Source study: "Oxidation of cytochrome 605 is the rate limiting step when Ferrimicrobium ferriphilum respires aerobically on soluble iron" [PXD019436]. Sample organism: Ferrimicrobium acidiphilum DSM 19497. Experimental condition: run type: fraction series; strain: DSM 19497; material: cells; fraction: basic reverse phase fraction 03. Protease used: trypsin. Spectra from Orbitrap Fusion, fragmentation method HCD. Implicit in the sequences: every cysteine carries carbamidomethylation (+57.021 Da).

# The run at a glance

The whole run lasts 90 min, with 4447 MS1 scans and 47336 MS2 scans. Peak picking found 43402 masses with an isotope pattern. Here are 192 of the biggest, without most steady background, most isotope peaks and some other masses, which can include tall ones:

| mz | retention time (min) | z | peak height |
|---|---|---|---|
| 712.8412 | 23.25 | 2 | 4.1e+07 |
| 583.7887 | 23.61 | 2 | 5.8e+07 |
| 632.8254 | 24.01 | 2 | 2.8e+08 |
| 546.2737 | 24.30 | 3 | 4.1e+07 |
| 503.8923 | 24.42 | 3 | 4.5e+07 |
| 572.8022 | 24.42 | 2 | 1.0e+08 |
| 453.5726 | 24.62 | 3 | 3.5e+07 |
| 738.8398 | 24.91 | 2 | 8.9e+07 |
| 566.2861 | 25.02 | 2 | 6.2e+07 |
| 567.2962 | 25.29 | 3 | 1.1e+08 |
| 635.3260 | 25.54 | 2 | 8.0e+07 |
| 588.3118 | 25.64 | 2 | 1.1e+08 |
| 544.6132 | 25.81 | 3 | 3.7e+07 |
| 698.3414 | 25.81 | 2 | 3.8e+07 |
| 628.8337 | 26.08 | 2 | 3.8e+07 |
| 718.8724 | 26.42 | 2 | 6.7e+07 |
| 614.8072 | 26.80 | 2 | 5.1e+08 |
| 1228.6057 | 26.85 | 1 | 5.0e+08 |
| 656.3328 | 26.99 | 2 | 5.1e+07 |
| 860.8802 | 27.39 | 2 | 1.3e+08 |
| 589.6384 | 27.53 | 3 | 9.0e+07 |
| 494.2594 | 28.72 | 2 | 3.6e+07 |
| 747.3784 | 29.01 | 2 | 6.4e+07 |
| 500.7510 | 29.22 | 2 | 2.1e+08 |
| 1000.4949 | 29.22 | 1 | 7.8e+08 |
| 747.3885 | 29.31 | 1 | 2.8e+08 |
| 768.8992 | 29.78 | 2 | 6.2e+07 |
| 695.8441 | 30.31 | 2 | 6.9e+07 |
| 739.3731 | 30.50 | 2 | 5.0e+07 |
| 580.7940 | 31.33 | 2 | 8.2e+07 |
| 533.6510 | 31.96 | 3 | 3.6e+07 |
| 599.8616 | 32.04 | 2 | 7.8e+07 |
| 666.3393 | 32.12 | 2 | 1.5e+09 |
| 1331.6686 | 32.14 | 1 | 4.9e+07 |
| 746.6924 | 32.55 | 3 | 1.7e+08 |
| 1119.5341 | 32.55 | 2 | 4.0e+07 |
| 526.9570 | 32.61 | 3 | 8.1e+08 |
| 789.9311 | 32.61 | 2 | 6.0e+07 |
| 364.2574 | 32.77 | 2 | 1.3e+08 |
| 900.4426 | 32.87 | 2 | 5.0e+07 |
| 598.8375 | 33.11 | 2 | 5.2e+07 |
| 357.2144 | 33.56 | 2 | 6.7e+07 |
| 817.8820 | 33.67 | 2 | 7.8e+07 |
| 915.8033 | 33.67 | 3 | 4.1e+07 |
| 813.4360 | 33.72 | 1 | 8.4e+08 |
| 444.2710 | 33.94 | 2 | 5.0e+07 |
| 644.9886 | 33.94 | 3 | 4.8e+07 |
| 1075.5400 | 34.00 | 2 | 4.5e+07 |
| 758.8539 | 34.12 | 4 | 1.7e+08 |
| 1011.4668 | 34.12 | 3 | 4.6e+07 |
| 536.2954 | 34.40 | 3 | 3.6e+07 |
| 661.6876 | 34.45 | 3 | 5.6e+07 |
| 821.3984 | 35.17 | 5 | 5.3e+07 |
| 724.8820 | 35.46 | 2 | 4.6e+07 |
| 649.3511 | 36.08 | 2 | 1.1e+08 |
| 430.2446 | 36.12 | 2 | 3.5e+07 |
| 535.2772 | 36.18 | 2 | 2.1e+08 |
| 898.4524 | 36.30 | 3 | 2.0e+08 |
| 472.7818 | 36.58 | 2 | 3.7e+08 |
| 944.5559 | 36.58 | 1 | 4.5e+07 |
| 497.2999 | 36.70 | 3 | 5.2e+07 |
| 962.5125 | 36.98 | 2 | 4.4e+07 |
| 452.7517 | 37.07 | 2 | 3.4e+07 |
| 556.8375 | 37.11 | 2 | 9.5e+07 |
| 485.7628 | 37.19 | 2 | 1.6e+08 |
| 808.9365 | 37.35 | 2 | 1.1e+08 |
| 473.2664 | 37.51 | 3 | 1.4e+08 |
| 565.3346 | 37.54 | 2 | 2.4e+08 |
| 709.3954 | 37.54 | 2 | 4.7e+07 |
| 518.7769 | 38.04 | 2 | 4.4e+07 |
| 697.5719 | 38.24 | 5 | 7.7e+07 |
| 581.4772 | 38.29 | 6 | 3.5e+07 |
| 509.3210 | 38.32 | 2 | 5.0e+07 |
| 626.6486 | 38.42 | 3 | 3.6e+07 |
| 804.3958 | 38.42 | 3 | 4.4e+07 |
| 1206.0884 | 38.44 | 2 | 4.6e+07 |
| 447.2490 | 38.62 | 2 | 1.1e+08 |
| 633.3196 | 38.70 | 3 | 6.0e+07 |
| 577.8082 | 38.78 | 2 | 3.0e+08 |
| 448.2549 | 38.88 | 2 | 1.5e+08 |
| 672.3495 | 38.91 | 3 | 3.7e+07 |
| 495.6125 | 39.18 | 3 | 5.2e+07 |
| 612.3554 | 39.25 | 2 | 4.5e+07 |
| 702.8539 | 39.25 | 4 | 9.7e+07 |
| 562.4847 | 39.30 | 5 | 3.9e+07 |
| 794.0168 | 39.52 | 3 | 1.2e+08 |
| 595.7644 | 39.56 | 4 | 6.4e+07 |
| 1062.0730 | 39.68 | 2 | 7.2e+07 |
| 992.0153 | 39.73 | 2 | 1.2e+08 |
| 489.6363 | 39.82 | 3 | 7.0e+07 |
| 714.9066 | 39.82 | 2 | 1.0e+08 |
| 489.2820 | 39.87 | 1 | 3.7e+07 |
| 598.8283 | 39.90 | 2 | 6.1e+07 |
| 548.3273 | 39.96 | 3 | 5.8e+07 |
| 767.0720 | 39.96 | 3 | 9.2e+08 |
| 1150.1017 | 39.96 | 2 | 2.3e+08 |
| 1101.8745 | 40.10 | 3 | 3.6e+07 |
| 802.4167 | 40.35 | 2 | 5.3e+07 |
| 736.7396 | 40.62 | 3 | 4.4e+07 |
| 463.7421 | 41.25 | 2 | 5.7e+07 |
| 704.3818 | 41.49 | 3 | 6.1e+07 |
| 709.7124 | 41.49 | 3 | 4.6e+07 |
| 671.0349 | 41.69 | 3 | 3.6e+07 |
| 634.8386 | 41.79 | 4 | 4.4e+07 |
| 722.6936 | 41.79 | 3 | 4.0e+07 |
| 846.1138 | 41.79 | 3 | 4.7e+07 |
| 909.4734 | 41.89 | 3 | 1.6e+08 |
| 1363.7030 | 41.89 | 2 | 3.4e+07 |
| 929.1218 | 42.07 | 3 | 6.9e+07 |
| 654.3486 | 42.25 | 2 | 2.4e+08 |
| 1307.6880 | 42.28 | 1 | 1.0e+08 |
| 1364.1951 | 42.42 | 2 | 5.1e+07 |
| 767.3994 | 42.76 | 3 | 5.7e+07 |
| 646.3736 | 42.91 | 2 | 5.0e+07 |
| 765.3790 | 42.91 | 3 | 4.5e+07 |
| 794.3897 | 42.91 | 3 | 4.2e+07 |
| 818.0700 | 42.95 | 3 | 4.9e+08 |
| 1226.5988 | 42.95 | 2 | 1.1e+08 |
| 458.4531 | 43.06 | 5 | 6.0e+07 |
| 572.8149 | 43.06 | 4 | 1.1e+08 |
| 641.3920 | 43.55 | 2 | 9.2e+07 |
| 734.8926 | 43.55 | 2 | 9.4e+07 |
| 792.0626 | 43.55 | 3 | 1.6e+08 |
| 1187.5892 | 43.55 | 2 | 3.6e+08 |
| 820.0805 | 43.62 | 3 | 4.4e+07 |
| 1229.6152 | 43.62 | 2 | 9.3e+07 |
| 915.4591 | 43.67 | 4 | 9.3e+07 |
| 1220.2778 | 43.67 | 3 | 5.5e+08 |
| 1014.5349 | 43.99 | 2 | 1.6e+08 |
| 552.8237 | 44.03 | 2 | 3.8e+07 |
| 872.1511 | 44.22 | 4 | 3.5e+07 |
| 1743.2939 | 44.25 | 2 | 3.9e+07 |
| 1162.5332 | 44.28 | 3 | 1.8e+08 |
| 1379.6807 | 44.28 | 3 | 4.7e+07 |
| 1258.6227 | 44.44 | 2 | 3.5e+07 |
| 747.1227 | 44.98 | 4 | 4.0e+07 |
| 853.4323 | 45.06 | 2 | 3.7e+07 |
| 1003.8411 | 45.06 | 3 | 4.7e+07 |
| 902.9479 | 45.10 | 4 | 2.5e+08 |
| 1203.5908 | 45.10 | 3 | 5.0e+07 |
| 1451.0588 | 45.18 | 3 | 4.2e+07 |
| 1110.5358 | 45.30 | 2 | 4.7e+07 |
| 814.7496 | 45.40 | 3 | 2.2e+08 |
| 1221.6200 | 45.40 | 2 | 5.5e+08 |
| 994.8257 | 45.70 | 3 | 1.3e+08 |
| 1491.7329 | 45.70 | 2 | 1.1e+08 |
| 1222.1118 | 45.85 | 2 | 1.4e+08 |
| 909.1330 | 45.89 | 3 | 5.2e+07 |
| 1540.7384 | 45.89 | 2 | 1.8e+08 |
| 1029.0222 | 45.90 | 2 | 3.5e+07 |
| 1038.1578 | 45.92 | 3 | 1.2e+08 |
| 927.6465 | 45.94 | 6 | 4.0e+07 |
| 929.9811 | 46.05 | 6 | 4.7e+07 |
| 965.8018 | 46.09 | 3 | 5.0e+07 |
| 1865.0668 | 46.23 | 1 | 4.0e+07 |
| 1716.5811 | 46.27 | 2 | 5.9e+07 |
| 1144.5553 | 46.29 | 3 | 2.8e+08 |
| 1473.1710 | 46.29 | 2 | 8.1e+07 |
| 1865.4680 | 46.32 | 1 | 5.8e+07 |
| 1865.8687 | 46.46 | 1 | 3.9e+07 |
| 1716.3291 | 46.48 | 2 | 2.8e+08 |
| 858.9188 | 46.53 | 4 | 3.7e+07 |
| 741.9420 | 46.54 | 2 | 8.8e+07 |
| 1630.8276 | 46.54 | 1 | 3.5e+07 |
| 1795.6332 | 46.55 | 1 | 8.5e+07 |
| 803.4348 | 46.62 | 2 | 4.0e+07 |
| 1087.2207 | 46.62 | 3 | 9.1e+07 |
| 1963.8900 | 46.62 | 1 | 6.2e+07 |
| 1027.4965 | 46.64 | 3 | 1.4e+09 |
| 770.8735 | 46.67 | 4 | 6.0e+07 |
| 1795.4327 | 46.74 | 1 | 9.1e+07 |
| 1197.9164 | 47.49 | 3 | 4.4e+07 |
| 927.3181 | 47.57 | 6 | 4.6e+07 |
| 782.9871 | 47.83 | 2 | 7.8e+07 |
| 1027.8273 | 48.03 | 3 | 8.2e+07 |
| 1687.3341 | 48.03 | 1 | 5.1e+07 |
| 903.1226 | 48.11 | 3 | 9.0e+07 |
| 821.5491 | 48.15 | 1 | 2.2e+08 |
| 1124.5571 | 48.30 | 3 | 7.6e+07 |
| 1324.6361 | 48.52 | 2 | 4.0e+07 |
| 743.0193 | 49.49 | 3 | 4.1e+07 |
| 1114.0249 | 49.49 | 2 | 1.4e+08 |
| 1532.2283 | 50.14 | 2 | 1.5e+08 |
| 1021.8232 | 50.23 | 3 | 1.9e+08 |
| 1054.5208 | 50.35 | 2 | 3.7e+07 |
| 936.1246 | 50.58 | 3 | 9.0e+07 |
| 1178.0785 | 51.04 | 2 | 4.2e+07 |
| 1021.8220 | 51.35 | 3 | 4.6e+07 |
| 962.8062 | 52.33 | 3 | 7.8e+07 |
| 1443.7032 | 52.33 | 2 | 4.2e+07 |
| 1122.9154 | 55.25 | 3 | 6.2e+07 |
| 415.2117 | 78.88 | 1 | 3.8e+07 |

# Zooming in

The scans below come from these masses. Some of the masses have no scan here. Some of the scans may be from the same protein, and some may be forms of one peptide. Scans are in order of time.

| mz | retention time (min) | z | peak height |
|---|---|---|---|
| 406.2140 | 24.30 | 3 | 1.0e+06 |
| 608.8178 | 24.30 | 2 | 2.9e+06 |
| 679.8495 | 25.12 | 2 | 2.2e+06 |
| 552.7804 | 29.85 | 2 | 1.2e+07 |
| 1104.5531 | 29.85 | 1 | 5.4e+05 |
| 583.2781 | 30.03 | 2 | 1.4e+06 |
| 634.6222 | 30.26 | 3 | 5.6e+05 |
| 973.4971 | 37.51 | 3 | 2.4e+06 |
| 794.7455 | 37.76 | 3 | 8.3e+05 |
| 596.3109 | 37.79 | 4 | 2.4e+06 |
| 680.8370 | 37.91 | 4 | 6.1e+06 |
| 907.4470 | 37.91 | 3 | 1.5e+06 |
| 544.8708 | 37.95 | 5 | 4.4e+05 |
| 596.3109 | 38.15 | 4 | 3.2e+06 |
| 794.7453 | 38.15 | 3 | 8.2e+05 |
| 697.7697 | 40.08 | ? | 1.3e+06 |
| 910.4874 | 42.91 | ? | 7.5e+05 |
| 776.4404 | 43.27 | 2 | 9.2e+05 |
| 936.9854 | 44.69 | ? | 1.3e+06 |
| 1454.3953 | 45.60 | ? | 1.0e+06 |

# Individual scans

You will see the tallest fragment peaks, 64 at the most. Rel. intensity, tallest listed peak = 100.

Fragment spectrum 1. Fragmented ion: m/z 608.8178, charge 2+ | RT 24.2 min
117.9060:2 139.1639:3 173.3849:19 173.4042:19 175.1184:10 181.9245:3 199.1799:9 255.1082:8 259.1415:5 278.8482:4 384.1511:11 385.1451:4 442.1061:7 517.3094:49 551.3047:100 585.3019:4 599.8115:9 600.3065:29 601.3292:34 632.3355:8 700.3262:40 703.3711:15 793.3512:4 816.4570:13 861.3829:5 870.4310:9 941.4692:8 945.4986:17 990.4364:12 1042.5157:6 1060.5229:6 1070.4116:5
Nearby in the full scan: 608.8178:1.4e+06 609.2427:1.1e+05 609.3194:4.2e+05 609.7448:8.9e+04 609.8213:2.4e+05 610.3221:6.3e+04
Top hit: DREIAN(deam)GLATR - very strong, 99%
Source protein: histidine kinase (mprB, A0A0D8FXP7)
Interpreted peaks: y1 175.1184 | b2-NH3 255.1082 | y2-NH3 259.1415 | b3-NH3 384.1511 | y5 517.3094 | y10++ 551.3047 | b5 585.3019 | prec-H2O++ 599.8115 | prec-NH3++ 600.3065 | y6 632.3355 | b6 700.3262 | y7 703.3711 | y8 816.4570 | b8 870.4310 | b9 941.4692 | y9 945.4986 | b10 1042.5157

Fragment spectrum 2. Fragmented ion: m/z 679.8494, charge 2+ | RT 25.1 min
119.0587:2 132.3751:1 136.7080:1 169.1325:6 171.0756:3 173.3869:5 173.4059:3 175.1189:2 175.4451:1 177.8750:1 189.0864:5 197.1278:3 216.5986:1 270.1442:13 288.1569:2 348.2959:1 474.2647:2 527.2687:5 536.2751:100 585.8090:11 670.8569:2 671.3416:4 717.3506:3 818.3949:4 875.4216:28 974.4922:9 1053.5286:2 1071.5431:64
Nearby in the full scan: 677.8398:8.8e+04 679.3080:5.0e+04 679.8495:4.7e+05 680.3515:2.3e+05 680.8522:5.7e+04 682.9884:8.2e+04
Top hit: STVPVGTNQ(deam)AIDR - weak, 60% or STVPVGTN(deam)QAIDR - weak, 40%
These differ only in where the modification sits.
Source protein: UDP-glucose 6-dehydrogenase (tuaD, A0A0D8FUI7)
Interpreted peaks (best match): internal-VP-CO 169.1325 | b2-H2O 171.0756 | y1 175.1189 | b2 189.0864 | internal-VP 197.1278 | b3-H2O 270.1442 | b3 288.1569 | y4 474.2647 | y10-H2O++ 527.2687 | y10++ 536.2751 | y11++ 585.8090 | prec-NH3++ 671.3416 | y6 717.3506 | y7 818.3949 | y8 875.4216 | y9 974.4922 | y10-H2O 1053.5286 | y10 1071.5431

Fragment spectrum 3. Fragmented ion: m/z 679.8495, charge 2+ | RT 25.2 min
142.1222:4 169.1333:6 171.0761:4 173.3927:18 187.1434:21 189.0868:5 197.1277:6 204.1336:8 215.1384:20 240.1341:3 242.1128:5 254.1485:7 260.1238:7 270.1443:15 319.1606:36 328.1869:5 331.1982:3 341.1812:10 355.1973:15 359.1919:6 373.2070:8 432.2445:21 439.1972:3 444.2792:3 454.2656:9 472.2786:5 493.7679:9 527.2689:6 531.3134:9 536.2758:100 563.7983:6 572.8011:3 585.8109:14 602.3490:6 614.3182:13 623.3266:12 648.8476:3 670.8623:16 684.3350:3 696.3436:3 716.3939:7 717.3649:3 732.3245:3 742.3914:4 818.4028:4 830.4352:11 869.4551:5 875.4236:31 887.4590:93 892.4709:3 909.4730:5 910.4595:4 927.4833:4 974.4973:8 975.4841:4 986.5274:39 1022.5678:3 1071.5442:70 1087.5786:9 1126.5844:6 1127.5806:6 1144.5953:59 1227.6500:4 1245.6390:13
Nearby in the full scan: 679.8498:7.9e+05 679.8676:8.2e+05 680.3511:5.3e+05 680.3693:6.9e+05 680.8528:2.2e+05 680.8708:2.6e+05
Top hit: STVPVGTNQ(deam)AIDR - weak, 55% or STVPVGTN(deam)QAIDR - weak, 40%
These differ only in where the modification sits.
Source protein: UDP-glucose 6-dehydrogenase (tuaD, A0A0D8FUI7)
Interpreted peaks (best match): b2-H2O 171.0761 | b2 189.0868 | internal-PVG 254.1485 | b3-H2O 270.1443 | internal-PVGT 355.1973 | y10-H2O++ 527.2689 | y10++ 536.2758 | y11++ 585.8109 | y7 818.4028 | y8 875.4236 | y9 974.4973 | y10 1071.5442

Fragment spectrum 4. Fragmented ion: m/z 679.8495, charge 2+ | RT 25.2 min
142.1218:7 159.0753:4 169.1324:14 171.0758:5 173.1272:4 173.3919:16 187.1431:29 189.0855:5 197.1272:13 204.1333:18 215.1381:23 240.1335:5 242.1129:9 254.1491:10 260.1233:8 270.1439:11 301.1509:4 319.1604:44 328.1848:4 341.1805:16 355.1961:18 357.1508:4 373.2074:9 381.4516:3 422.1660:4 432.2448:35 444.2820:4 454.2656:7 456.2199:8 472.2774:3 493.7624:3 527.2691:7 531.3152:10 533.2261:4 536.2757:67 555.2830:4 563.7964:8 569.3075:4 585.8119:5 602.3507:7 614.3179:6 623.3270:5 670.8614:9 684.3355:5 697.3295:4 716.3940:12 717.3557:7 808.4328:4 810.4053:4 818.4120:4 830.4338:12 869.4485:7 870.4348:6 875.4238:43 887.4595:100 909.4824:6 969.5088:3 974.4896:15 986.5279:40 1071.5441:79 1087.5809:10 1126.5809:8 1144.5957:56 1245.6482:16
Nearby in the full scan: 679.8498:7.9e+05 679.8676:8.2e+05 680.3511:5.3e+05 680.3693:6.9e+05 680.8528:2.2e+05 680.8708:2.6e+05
Top hit: STVPVGTNQ(deam)AIDR - weak, 55% or STVPVGTN(deam)QAIDR - weak, 40%
These differ only in where the modification sits.
Source protein: UDP-glucose 6-dehydrogenase (tuaD, A0A0D8FUI7)
Interpreted peaks (best match): b2-H2O 171.0758 | b2 189.0855 | internal-PVG 254.1491 | b3-H2O 270.1439 | internal-PVGT 355.1961 | y10-H2O++ 527.2691 | y10++ 536.2757 | y11++ 585.8119 | y6 717.3557 | y7 818.4120 | y8 875.4238 | y9 974.4896 | y10 1071.5441

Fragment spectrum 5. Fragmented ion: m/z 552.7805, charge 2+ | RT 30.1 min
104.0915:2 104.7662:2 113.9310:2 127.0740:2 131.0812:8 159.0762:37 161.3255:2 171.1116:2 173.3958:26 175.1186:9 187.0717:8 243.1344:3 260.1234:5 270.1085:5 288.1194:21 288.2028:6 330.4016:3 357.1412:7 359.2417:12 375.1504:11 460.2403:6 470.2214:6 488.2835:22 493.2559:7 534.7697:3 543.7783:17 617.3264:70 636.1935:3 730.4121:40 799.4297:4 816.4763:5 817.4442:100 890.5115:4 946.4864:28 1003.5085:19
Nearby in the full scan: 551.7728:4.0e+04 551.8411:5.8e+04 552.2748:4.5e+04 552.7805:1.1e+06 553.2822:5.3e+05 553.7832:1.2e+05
Top hit: TGESLQ(deam)EALR - very strong, 99%
Source protein: Succinate dehydrogenase flavoprotein subunit (sdhA, A0A0D8FVX5)
Interpreted peaks: a2 131.0812 | b2 159.0762 | y1 175.1186 | internal-GE 187.0717 | internal-LQ(deam) 243.1344 | a3 260.1234 | b3-H2O 270.1085 | b3 288.1194 | y2 288.2028 | b4-H2O 357.1412 | y3 359.2417 | b4 375.1504 | b5-H2O 470.2214 | y4 488.2835 | y9-H2O++ 493.2559 | prec-H2O++ 543.7783 | y5 617.3264 | y6 730.4121 | y7-H2O 799.4297 | y7 817.4442 | y8 946.4864 | y9 1003.5085

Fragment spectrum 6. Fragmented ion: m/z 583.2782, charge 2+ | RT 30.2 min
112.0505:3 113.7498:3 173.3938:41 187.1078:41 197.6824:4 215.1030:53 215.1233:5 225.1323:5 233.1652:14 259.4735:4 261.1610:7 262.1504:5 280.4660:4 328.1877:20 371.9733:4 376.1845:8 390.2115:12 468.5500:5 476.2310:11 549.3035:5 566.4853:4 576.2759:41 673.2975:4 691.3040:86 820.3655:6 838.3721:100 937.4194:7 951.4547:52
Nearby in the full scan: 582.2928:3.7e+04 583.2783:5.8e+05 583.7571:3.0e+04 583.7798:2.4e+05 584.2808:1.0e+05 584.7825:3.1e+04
Top hit: DVLFDGEGASR - very strong, 99%
Source protein: Succinate dehydrogenase flavoprotein subunit (sdhA, A0A0D8FVX5)
Interpreted peaks: a2 187.1078 | b2 215.1030 | internal-LF-CO 233.1652 | internal-LF 261.1610 | y2 262.1504 | b3 328.1877 | y4 390.2115 | y9++ 476.2310 | y6 576.2759 | y7-H2O 673.2975 | y7 691.3040 | y8-H2O 820.3655 | y8 838.3721 | y9 951.4547

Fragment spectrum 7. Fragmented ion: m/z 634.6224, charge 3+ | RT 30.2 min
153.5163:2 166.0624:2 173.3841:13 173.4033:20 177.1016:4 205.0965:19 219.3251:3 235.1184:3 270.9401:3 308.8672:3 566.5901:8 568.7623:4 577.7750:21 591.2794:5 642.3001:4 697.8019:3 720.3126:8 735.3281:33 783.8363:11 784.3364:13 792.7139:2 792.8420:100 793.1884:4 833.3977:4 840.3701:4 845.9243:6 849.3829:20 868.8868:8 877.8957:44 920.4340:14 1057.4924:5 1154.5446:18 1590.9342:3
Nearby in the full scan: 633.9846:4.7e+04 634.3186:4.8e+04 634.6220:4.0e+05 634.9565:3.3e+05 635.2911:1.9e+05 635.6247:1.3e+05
Top hit: FGLN(deam)GEEPHSIEQ(deam)ASER - very strong, 99%
Source protein: RNA polymerase sigma factor SigB (sigB, A0A0D8FSN5)
Interpreted peaks: a2 177.1016 | b2 205.0965 | internal-PH 235.1184 | y15+++ 566.5901 | y10++ 577.7750 | y5 591.2794 | y11++ 642.3001 | y6 720.3126 | y13++ 735.3281 | y14-H2O++ 783.8363 | y14-NH3++ 784.3364 | y14++ 792.8420 | y7 833.3977 | y15-H2O++ 840.3701 | y15++ 849.3829 | y16-H2O++ 868.8868 | y16++ 877.8957 | y8 920.4340 | y9 1057.4924 | y10 1154.5446

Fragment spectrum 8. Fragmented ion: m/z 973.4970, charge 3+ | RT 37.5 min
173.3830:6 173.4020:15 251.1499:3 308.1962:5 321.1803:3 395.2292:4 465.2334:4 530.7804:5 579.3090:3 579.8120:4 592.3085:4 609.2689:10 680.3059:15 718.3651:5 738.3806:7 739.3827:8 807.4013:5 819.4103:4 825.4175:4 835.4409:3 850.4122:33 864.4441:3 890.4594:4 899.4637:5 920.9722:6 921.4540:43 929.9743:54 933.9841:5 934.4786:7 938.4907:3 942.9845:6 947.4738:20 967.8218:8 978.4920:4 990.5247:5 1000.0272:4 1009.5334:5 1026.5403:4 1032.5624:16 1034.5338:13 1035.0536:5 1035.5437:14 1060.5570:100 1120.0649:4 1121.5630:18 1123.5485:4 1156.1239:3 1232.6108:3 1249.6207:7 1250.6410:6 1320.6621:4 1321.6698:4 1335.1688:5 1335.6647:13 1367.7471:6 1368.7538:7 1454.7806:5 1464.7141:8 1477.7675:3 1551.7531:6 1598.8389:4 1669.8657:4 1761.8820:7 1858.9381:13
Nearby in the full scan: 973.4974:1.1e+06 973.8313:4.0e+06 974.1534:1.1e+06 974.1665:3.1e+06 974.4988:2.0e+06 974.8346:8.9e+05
Top hit: RAGQASFTQLPPLSGSAQSIAGLACQSSK - very strong, 99%
Source protein: Uncharacterized protein (FEAC_28420, A0A0D8FT56)
Interpreted peaks: internal-LPP 308.1962 | y3 321.1803 | internal-PPLS 395.2292 | b9-H2O++ 465.2334 | b10++ 530.7804 | b11++ 579.3090 | b11++ iso1 579.8120 | y5 609.2689 | y6 680.3059 | b7 718.3651 | b8 819.4103 | b17++ 835.4409 | y8 850.4122 | b18-H2O++ 890.4594 | b18++ 899.4637 | y19-H2O++ 920.9722 | y9 921.4540 | y19++ 929.9743 | b19-H2O++ 933.9841 | b19-NH3++ 934.4786 | b19++ 942.9845 | b9 947.4738 | prec-NH3+++ 967.8218 | b20-H2O++ 990.5247 | b21-NH3++ 1026.5403 | a10 1032.5624 | y10 1034.5338 | b21++ 1035.0536 | y10 iso1 1035.5437 | b10 1060.5570 | y11 1121.5630 | y12 1249.6207 | y13 1320.6621 | y13 iso1 1321.6698 | b13 1367.7471 | b13 iso1 1368.7538 | b14 1454.7806 | y15 1464.7141 | y16 1551.7531 | b16 1598.8389 | b17 1669.8657 | y18 1761.8820 | y19 1858.9381

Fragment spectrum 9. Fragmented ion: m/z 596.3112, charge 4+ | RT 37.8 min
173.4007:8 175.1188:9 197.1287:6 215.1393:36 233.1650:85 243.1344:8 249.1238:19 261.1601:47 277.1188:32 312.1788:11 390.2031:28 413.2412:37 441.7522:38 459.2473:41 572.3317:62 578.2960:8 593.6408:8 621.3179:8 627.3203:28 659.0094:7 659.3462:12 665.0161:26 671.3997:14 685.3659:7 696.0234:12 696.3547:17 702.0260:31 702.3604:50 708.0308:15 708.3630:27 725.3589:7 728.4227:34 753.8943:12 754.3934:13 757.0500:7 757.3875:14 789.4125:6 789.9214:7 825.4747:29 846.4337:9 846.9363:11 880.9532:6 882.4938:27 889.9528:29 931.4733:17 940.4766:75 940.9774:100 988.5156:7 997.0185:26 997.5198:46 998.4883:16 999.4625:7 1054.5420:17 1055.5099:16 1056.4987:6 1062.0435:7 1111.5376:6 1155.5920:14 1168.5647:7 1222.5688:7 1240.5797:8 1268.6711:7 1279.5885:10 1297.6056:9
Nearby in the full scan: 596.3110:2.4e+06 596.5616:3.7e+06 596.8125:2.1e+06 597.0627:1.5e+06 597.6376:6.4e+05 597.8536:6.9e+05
Top hit: IFQ(deam)ITSNAHTLTGDGPGVLFHR - very strong, 99%
Source protein: Succinate dehydrogenase flavoprotein subunit (sdhA, A0A0D8FVX5)
Interpreted peaks: y1 175.1188 | internal-IT-H2O 197.1287 | internal-IT 215.1393 | a2 233.1650 | internal-Q(deam)I 243.1344 | internal-FQ(deam)-CO 249.1238 | b2 261.1601 | internal-FQ(deam) 277.1188 | y2 312.1788 | b3 390.2031 | y7++ 413.2412 | y8++ 441.7522 | y3 459.2473 | y4 572.3317 | y11++ 578.2960 | y17+++ 593.6408 | y18+++ 627.3203 | y19+++ 665.0161 | y5 671.3997 | y13++ 685.3659 | y20+++ 708.0308 | y20+++ iso1 708.3630 | y6 728.4227 | y14++ 753.8943 | y14++ iso1 754.3934 | y21+++ 757.0500 | y21+++ iso1 757.3875 | y15++ 789.4125 | y15++ iso1 789.9214 | y7 825.4747 | y16++ 846.4337 | y16++ iso1 846.9363 | y17-H2O++ 880.9532 | y8 882.4938 | y17++ 889.9528 | y18-H2O++ 931.4733 | y18++ 940.4766 | y18++ iso1 940.9774 | y19++ 997.0185 | y9 997.5198 | y10 1054.5420 | y11 1155.5920 | y12 1268.6711

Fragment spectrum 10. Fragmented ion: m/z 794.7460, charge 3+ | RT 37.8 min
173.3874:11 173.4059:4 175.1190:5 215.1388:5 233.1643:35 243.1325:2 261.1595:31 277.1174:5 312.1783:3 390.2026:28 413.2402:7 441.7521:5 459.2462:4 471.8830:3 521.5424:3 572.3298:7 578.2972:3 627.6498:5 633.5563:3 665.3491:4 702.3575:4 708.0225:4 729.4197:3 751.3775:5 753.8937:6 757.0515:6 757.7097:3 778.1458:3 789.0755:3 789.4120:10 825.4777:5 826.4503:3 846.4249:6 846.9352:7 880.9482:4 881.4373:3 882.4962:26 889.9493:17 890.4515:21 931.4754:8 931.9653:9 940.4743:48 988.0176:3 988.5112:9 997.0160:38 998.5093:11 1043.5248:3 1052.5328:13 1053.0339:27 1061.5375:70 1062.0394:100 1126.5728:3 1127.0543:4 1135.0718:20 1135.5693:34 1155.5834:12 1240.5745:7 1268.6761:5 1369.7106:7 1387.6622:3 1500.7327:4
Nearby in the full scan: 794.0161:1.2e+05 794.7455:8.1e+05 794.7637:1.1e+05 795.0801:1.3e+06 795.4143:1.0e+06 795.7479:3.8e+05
The same neutral mass as scan 9, at another charge and at about the same time. Recurring here: that scan's y12, y14++, y15++, y17++, y18++, y19++, y20+++ and y21+++.
Top hit: IFQ(deam)ITSNAHTLTGDGPGVLFHR - very strong, 99%
Source protein: Succinate dehydrogenase flavoprotein subunit (sdhA, A0A0D8FVX5)
Interpreted peaks: y1 175.1190 | internal-IT 215.1388 | a2 233.1643 | internal-Q(deam)I 243.1325 | b2 261.1595 | internal-FQ(deam) 277.1174 | y2 312.1783 | b3 390.2026 | y7++ 413.2402 | y8++ 441.7521 | y3 459.2462 | y4 572.3298 | y11++ 578.2972 | y20+++ 708.0225 | y14++ 753.8937 | y21+++ 757.0515 | prec-NH3+++ 789.0755 | y15++ 789.4120 | y7 825.4777 | y17-H2O++ 880.9482 | y17-NH3++ 881.4373 | y8 882.4962 | y17++ 889.9493 | y17++ iso1 890.4515 | y18-H2O++ 931.4754 | y18-NH3++ 931.9653 | y18++ 940.4743 | y19-H2O++ 988.0176 | y19-NH3++ 988.5112 | y19++ 997.0160 | y20-H2O++ 1052.5328 | y20-H2O++ iso1 1053.0339 | y20++ 1061.5375 | y20++ iso1 1062.0394 | y21++ 1135.0718 | y21++ iso1 1135.5693 | y11 1155.5834 | y12 1268.6761 | y13 1369.7106 | b14 1500.7327

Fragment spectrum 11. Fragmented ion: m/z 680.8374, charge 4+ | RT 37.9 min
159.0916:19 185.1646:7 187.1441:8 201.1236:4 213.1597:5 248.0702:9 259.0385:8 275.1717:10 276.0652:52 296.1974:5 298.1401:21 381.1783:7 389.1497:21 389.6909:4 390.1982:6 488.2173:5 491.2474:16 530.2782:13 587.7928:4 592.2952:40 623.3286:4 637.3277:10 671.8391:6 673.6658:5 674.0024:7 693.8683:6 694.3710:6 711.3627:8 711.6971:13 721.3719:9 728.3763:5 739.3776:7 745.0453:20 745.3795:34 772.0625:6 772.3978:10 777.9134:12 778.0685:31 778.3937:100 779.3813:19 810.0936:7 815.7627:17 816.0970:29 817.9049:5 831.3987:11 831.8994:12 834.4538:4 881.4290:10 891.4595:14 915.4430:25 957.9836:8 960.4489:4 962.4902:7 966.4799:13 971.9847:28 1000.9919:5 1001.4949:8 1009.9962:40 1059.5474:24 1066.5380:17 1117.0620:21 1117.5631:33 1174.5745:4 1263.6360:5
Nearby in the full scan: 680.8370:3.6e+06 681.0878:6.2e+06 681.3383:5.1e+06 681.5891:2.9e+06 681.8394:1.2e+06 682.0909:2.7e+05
Top hit: DCIVTISGISHHHGFPALWTTDAGK - very strong, 99%
Source protein: Uncharacterized protein (FEAC_28420, A0A0D8FT56)
Interpreted peaks: imm. W 159.0916 | internal-IV-CO 185.1646 | internal-VT 201.1236 | internal-IV 213.1597 | a2 248.0702 | y3 275.1717 | b2 276.0652 | y7-NH3++ 381.1783 | b3 389.1497 | y7++ 389.6909 | y4 390.1982 | b4 488.2173 | y5 491.2474 | y10++ 530.2782 | y6 592.2952 | y19+++ 673.6658 | y19+++ iso1 674.0024 | y20+++ 711.3627 | y20+++ iso1 711.6971 | y21+++ 745.0453 | y21+++ iso1 745.3795 | y22+++ 778.0685 | y23+++ 815.7627 | y23+++ iso1 816.0970 | b15++ 831.3987 | b15++ iso1 831.8994 | y16++ 881.4290 | y8 891.4595 | b17++ 915.4430 | y9 962.4902 | y18++ 966.4799 | b18++ 971.9847 | y19-H2O++ 1000.9919 | y19-H2O++ iso1 1001.4949 | y19++ 1009.9962 | y10 1059.5474 | y20++ 1066.5380 | y21++ 1117.0620 | y21++ iso1 1117.5631 | y12 1263.6360

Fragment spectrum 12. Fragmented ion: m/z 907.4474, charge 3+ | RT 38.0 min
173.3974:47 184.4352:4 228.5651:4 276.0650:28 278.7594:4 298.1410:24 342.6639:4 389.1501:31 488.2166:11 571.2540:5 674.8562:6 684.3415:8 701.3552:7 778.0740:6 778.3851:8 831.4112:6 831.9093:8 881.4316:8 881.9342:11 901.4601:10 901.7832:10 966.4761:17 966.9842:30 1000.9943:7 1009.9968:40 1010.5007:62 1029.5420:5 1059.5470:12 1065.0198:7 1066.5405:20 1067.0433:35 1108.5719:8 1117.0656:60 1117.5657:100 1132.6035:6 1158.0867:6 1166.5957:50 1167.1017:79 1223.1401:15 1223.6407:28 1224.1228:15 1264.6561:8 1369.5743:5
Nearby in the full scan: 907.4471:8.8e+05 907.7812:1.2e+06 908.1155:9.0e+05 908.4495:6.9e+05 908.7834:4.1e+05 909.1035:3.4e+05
Same neutral mass as scan 11, at another charge and at about the same time. The peaks in common include scan 11's b3, b4, y10, y16++, y18++, y19++, y20++ and y21++.
Top hit: DCIVTISGISHHHGFPALWTTDAGK - strong, 90%
Source protein: Uncharacterized protein (FEAC_28420, A0A0D8FT56)
Interpreted peaks: b2 276.0650 | b3 389.1501 | b4 488.2166 | b5-H2O 571.2540 | b6-H2O 684.3415 | y7 778.3851 | y16++ 881.4316 | y16++ iso1 881.9342 | prec-NH3+++ 901.7832 | y18++ 966.4761 | y18++ iso1 966.9842 | y19-H2O++ 1000.9943 | y19++ 1009.9968 | y19++ iso1 1010.5007 | y10 1059.5470 | b19++ 1065.0198 | y20++ 1066.5405 | y20++ iso1 1067.0433 | y21++ 1117.0656 | y21++ iso1 1117.5657 | y22-NH3++ 1158.0867 | y22++ 1166.5957 | y22++ iso1 1167.1017 | y23++ 1223.1401 | y23++ iso1 1223.6407

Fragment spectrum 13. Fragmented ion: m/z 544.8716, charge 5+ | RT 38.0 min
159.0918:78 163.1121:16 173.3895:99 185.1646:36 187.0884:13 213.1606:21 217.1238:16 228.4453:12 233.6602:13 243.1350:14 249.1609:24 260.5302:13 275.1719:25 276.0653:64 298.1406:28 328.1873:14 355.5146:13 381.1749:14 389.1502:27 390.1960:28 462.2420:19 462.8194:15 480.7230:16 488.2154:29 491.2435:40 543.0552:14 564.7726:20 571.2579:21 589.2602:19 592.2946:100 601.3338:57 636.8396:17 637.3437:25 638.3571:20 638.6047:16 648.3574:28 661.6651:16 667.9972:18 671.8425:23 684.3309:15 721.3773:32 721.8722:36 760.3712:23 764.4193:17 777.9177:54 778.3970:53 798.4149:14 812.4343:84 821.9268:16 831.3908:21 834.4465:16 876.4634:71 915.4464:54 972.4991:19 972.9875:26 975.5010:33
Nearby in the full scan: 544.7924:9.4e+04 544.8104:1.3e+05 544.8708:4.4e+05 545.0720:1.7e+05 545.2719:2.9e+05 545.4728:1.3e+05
The same neutral mass as scan 11, at another charge and at about the same time. The peaks in common include scan 11's b3, b4, b15++, b17++, y3, y4, y5 and y6.
Top hit: DCIVTISGISHHHGFPALWTTDAGK - strong, 90%
Source protein: Uncharacterized protein (FEAC_28420, A0A0D8FT56)
Interpreted peaks: imm. W 159.0918 | y4-NH3++ 187.0884 | y3 275.1719 | b2 276.0653 | y7-NH3++ 381.1749 | b3 389.1502 | y4 390.1960 | b4 488.2154 | y5 491.2435 | b5-H2O 571.2579 | b5 589.2602 | y6 592.2946 | b6-H2O 684.3309 | y7-H2O 760.3712 | b15++ 831.3908 | b17++ 915.4464

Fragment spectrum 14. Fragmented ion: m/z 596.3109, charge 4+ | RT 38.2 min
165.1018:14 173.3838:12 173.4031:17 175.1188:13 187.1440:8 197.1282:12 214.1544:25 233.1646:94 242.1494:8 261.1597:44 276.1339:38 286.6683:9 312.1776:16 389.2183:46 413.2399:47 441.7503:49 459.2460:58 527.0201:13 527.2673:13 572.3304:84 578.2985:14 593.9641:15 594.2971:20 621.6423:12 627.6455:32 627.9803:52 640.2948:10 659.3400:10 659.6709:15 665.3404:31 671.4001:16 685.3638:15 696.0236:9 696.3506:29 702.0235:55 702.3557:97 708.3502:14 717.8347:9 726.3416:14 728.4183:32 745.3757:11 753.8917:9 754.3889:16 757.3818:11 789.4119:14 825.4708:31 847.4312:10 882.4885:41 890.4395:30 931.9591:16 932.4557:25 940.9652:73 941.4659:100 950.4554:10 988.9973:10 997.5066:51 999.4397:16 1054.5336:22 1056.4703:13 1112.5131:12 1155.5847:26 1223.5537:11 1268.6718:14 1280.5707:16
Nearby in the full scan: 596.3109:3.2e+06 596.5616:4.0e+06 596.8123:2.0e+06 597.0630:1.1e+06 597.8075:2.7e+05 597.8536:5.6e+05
Same precursor as scan 9 and at about the same time. A modification may sit on another residue here, which would move the fragments between the two sites. Recurring here: scan 9's y8++, y10, y11, y11++, y12, y13++, y14++ and y15++.
Top hit: IFQITSN(deam)AHTLTGDGPGVLFHR - strong, 95%
Source protein: Succinate dehydrogenase flavoprotein subunit (sdhA, A0A0D8FVX5)
Interpreted peaks: y1 175.1188 | internal-QI-CO 214.1544 | a2 233.1646 | internal-QI 242.1494 | b2 261.1597 | internal-FQ 276.1339 | y4++ 286.6683 | y2 312.1776 | b3 389.2183 | y7++ 413.2399 | y8++ 441.7503 | y3 459.2460 | y4 572.3304 | y11++ 578.2985 | y17+++ 593.9641 | y17+++ iso1 594.2971 | y18+++ 627.6455 | y18+++ iso1 627.9803 | y19+++ 665.3404 | y5 671.4001 | y13++ 685.3638 | y6 728.4183 | y14-NH3++ 745.3757 | y14++ 753.8917 | y14++ iso1 754.3889 | y15++ 789.4119 | y7 825.4708 | y8 882.4885 | y17++ 890.4395 | y18-H2O++ 931.9591 | y18-NH3++ 932.4557 | y18++ 940.9652 | y18++ iso1 941.4659 | y19-NH3++ 988.9973 | y10 1054.5336 | y11 1155.5847 | y12 1268.6718

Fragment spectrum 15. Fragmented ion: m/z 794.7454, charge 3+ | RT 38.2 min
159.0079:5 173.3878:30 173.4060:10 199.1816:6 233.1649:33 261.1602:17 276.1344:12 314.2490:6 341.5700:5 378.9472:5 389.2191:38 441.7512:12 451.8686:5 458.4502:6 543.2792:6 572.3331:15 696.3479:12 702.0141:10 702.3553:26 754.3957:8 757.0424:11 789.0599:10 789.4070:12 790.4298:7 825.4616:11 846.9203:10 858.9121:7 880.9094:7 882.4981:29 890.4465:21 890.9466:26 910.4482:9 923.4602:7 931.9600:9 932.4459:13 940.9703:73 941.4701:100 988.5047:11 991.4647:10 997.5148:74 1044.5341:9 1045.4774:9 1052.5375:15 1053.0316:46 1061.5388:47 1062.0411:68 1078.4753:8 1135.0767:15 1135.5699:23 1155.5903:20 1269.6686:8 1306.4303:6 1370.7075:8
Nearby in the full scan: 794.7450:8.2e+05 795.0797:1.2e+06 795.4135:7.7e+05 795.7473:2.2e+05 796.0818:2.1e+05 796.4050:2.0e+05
The same neutral mass as scan 14, at another charge and at about the same time. The peaks in common include that scan's y4, y7, y8, y8++, y11, y15++, y17++ and y18++.
Top hit: IFQITSN(deam)AHTLTGDGPGVLFHR - weak, 55%
Source protein: Succinate dehydrogenase flavoprotein subunit (sdhA, A0A0D8FVX5), if the peptide is right
Interpreted peaks: a2 233.1649 | b2 261.1602 | internal-FQ 276.1344 | b3 389.2191 | y8++ 441.7512 | y4 572.3331 | prec-NH3+++ 789.0599 | y15++ 789.4070 | y7 825.4616 | y16++ 846.9203 | y8 882.4981 | y17++ 890.4465 | y17++ iso1 890.9466 | y18-H2O++ 931.9600 | y18-NH3++ 932.4459 | y18++ 940.9703 | y18++ iso1 941.4701 | y19-H2O++ 988.5047 | y9 997.5148 | y20-H2O++ 1052.5375 | y20-NH3++ 1053.0316 | y20++ 1061.5388 | y20++ iso1 1062.0411 | y21++ 1135.0767 | y21++ iso1 1135.5699 | y11 1155.5903

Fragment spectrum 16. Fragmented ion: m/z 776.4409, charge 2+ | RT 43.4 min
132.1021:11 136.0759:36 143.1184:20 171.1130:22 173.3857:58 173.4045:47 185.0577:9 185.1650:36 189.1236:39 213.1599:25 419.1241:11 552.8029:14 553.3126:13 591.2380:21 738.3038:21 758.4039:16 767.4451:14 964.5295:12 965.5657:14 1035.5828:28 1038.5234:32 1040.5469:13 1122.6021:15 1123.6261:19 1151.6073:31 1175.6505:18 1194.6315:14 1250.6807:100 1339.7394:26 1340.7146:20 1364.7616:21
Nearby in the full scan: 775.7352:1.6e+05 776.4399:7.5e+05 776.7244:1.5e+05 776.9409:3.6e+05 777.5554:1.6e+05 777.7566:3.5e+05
Top hit: VLSSLLVHDASAGLGL - strong, 90%
Source protein: Uncharacterized protein (FEAC_28420, A0A0D8FT56)
Interpreted peaks: y1 132.1021 | y2-H2O 171.1130 | a2 185.1650 | y2 189.1236 | b2 213.1599 | b11-H2O++ 552.8029 | prec-H2O++ 767.4451 | b9 964.5295 | b10 1035.5828 | b11 1122.6021 | b12-H2O 1175.6505 | b13 1250.6807 | y14 1339.7394

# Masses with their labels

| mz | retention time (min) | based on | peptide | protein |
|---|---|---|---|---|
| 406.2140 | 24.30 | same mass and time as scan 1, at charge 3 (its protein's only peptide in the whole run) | DREIAN(deam)GLATR | mprB (rests on one peptide) |
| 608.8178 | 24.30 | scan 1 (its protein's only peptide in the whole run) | DREIAN(deam)GLATR | mprB (rests on one peptide) |
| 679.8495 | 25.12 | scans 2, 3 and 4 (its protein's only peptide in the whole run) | STVPVGTNQ(deam)AIDR (site uncertain) | tuaD (rests on one peptide) |
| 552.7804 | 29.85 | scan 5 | TGESLQ(deam)EALR | sdhA |
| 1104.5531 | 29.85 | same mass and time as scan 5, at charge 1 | TGESLQ(deam)EALR | sdhA |
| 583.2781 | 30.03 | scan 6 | DVLFDGEGASR | sdhA |
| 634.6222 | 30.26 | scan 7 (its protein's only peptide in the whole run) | FGLN(deam)GEEPHSIEQ(deam)ASER | sigB (rests on one peptide) |
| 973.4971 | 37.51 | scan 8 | RAGQASFTQLPPLSGSAQSIAGLACQSSK | Uncharacterized protein (A0A0D8FT56) |
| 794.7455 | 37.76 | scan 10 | IFQ(deam)ITSNAHTLTGDGPGVLFHR | sdhA |
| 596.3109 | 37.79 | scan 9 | IFQ(deam)ITSNAHTLTGDGPGVLFHR | sdhA |
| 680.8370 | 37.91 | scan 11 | DCIVTISGISHHHGFPALWTTDAGK | Uncharacterized protein (A0A0D8FT56) |
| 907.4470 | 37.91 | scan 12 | DCIVTISGISHHHGFPALWTTDAGK | Uncharacterized protein (A0A0D8FT56) |
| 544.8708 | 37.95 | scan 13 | DCIVTISGISHHHGFPALWTTDAGK | Uncharacterized protein (A0A0D8FT56) |
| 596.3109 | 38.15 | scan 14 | IFQITSN(deam)AHTLTGDGPGVLFHR | sdhA |
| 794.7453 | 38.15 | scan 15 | IFQITSN(deam)AHTLTGDGPGVLFHR (uncertain) | sdhA, if the peptide is right |
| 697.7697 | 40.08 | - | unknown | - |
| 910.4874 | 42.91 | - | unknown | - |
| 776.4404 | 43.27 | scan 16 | VLSSLLVHDASAGLGL | Uncharacterized protein (A0A0D8FT56) |
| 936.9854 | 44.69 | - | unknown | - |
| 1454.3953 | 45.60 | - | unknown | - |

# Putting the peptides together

- Scans 5, 6, 9, 10 and 14: 3 peptides of Succinate dehydrogenase flavoprotein subunit (sdhA, A0A0D8FVX5). These scans cover residues 167-177, 210-231 and 473-482 of its 583 residues. Scan 15 may belong here too.
- Scans 8, 11, 12, 13 and 16: 3 peptides of Uncharacterized protein (FEAC_28420, A0A0D8FT56). These scans cover residues 94-122, 441-456 and 514-538 of its 741 residues.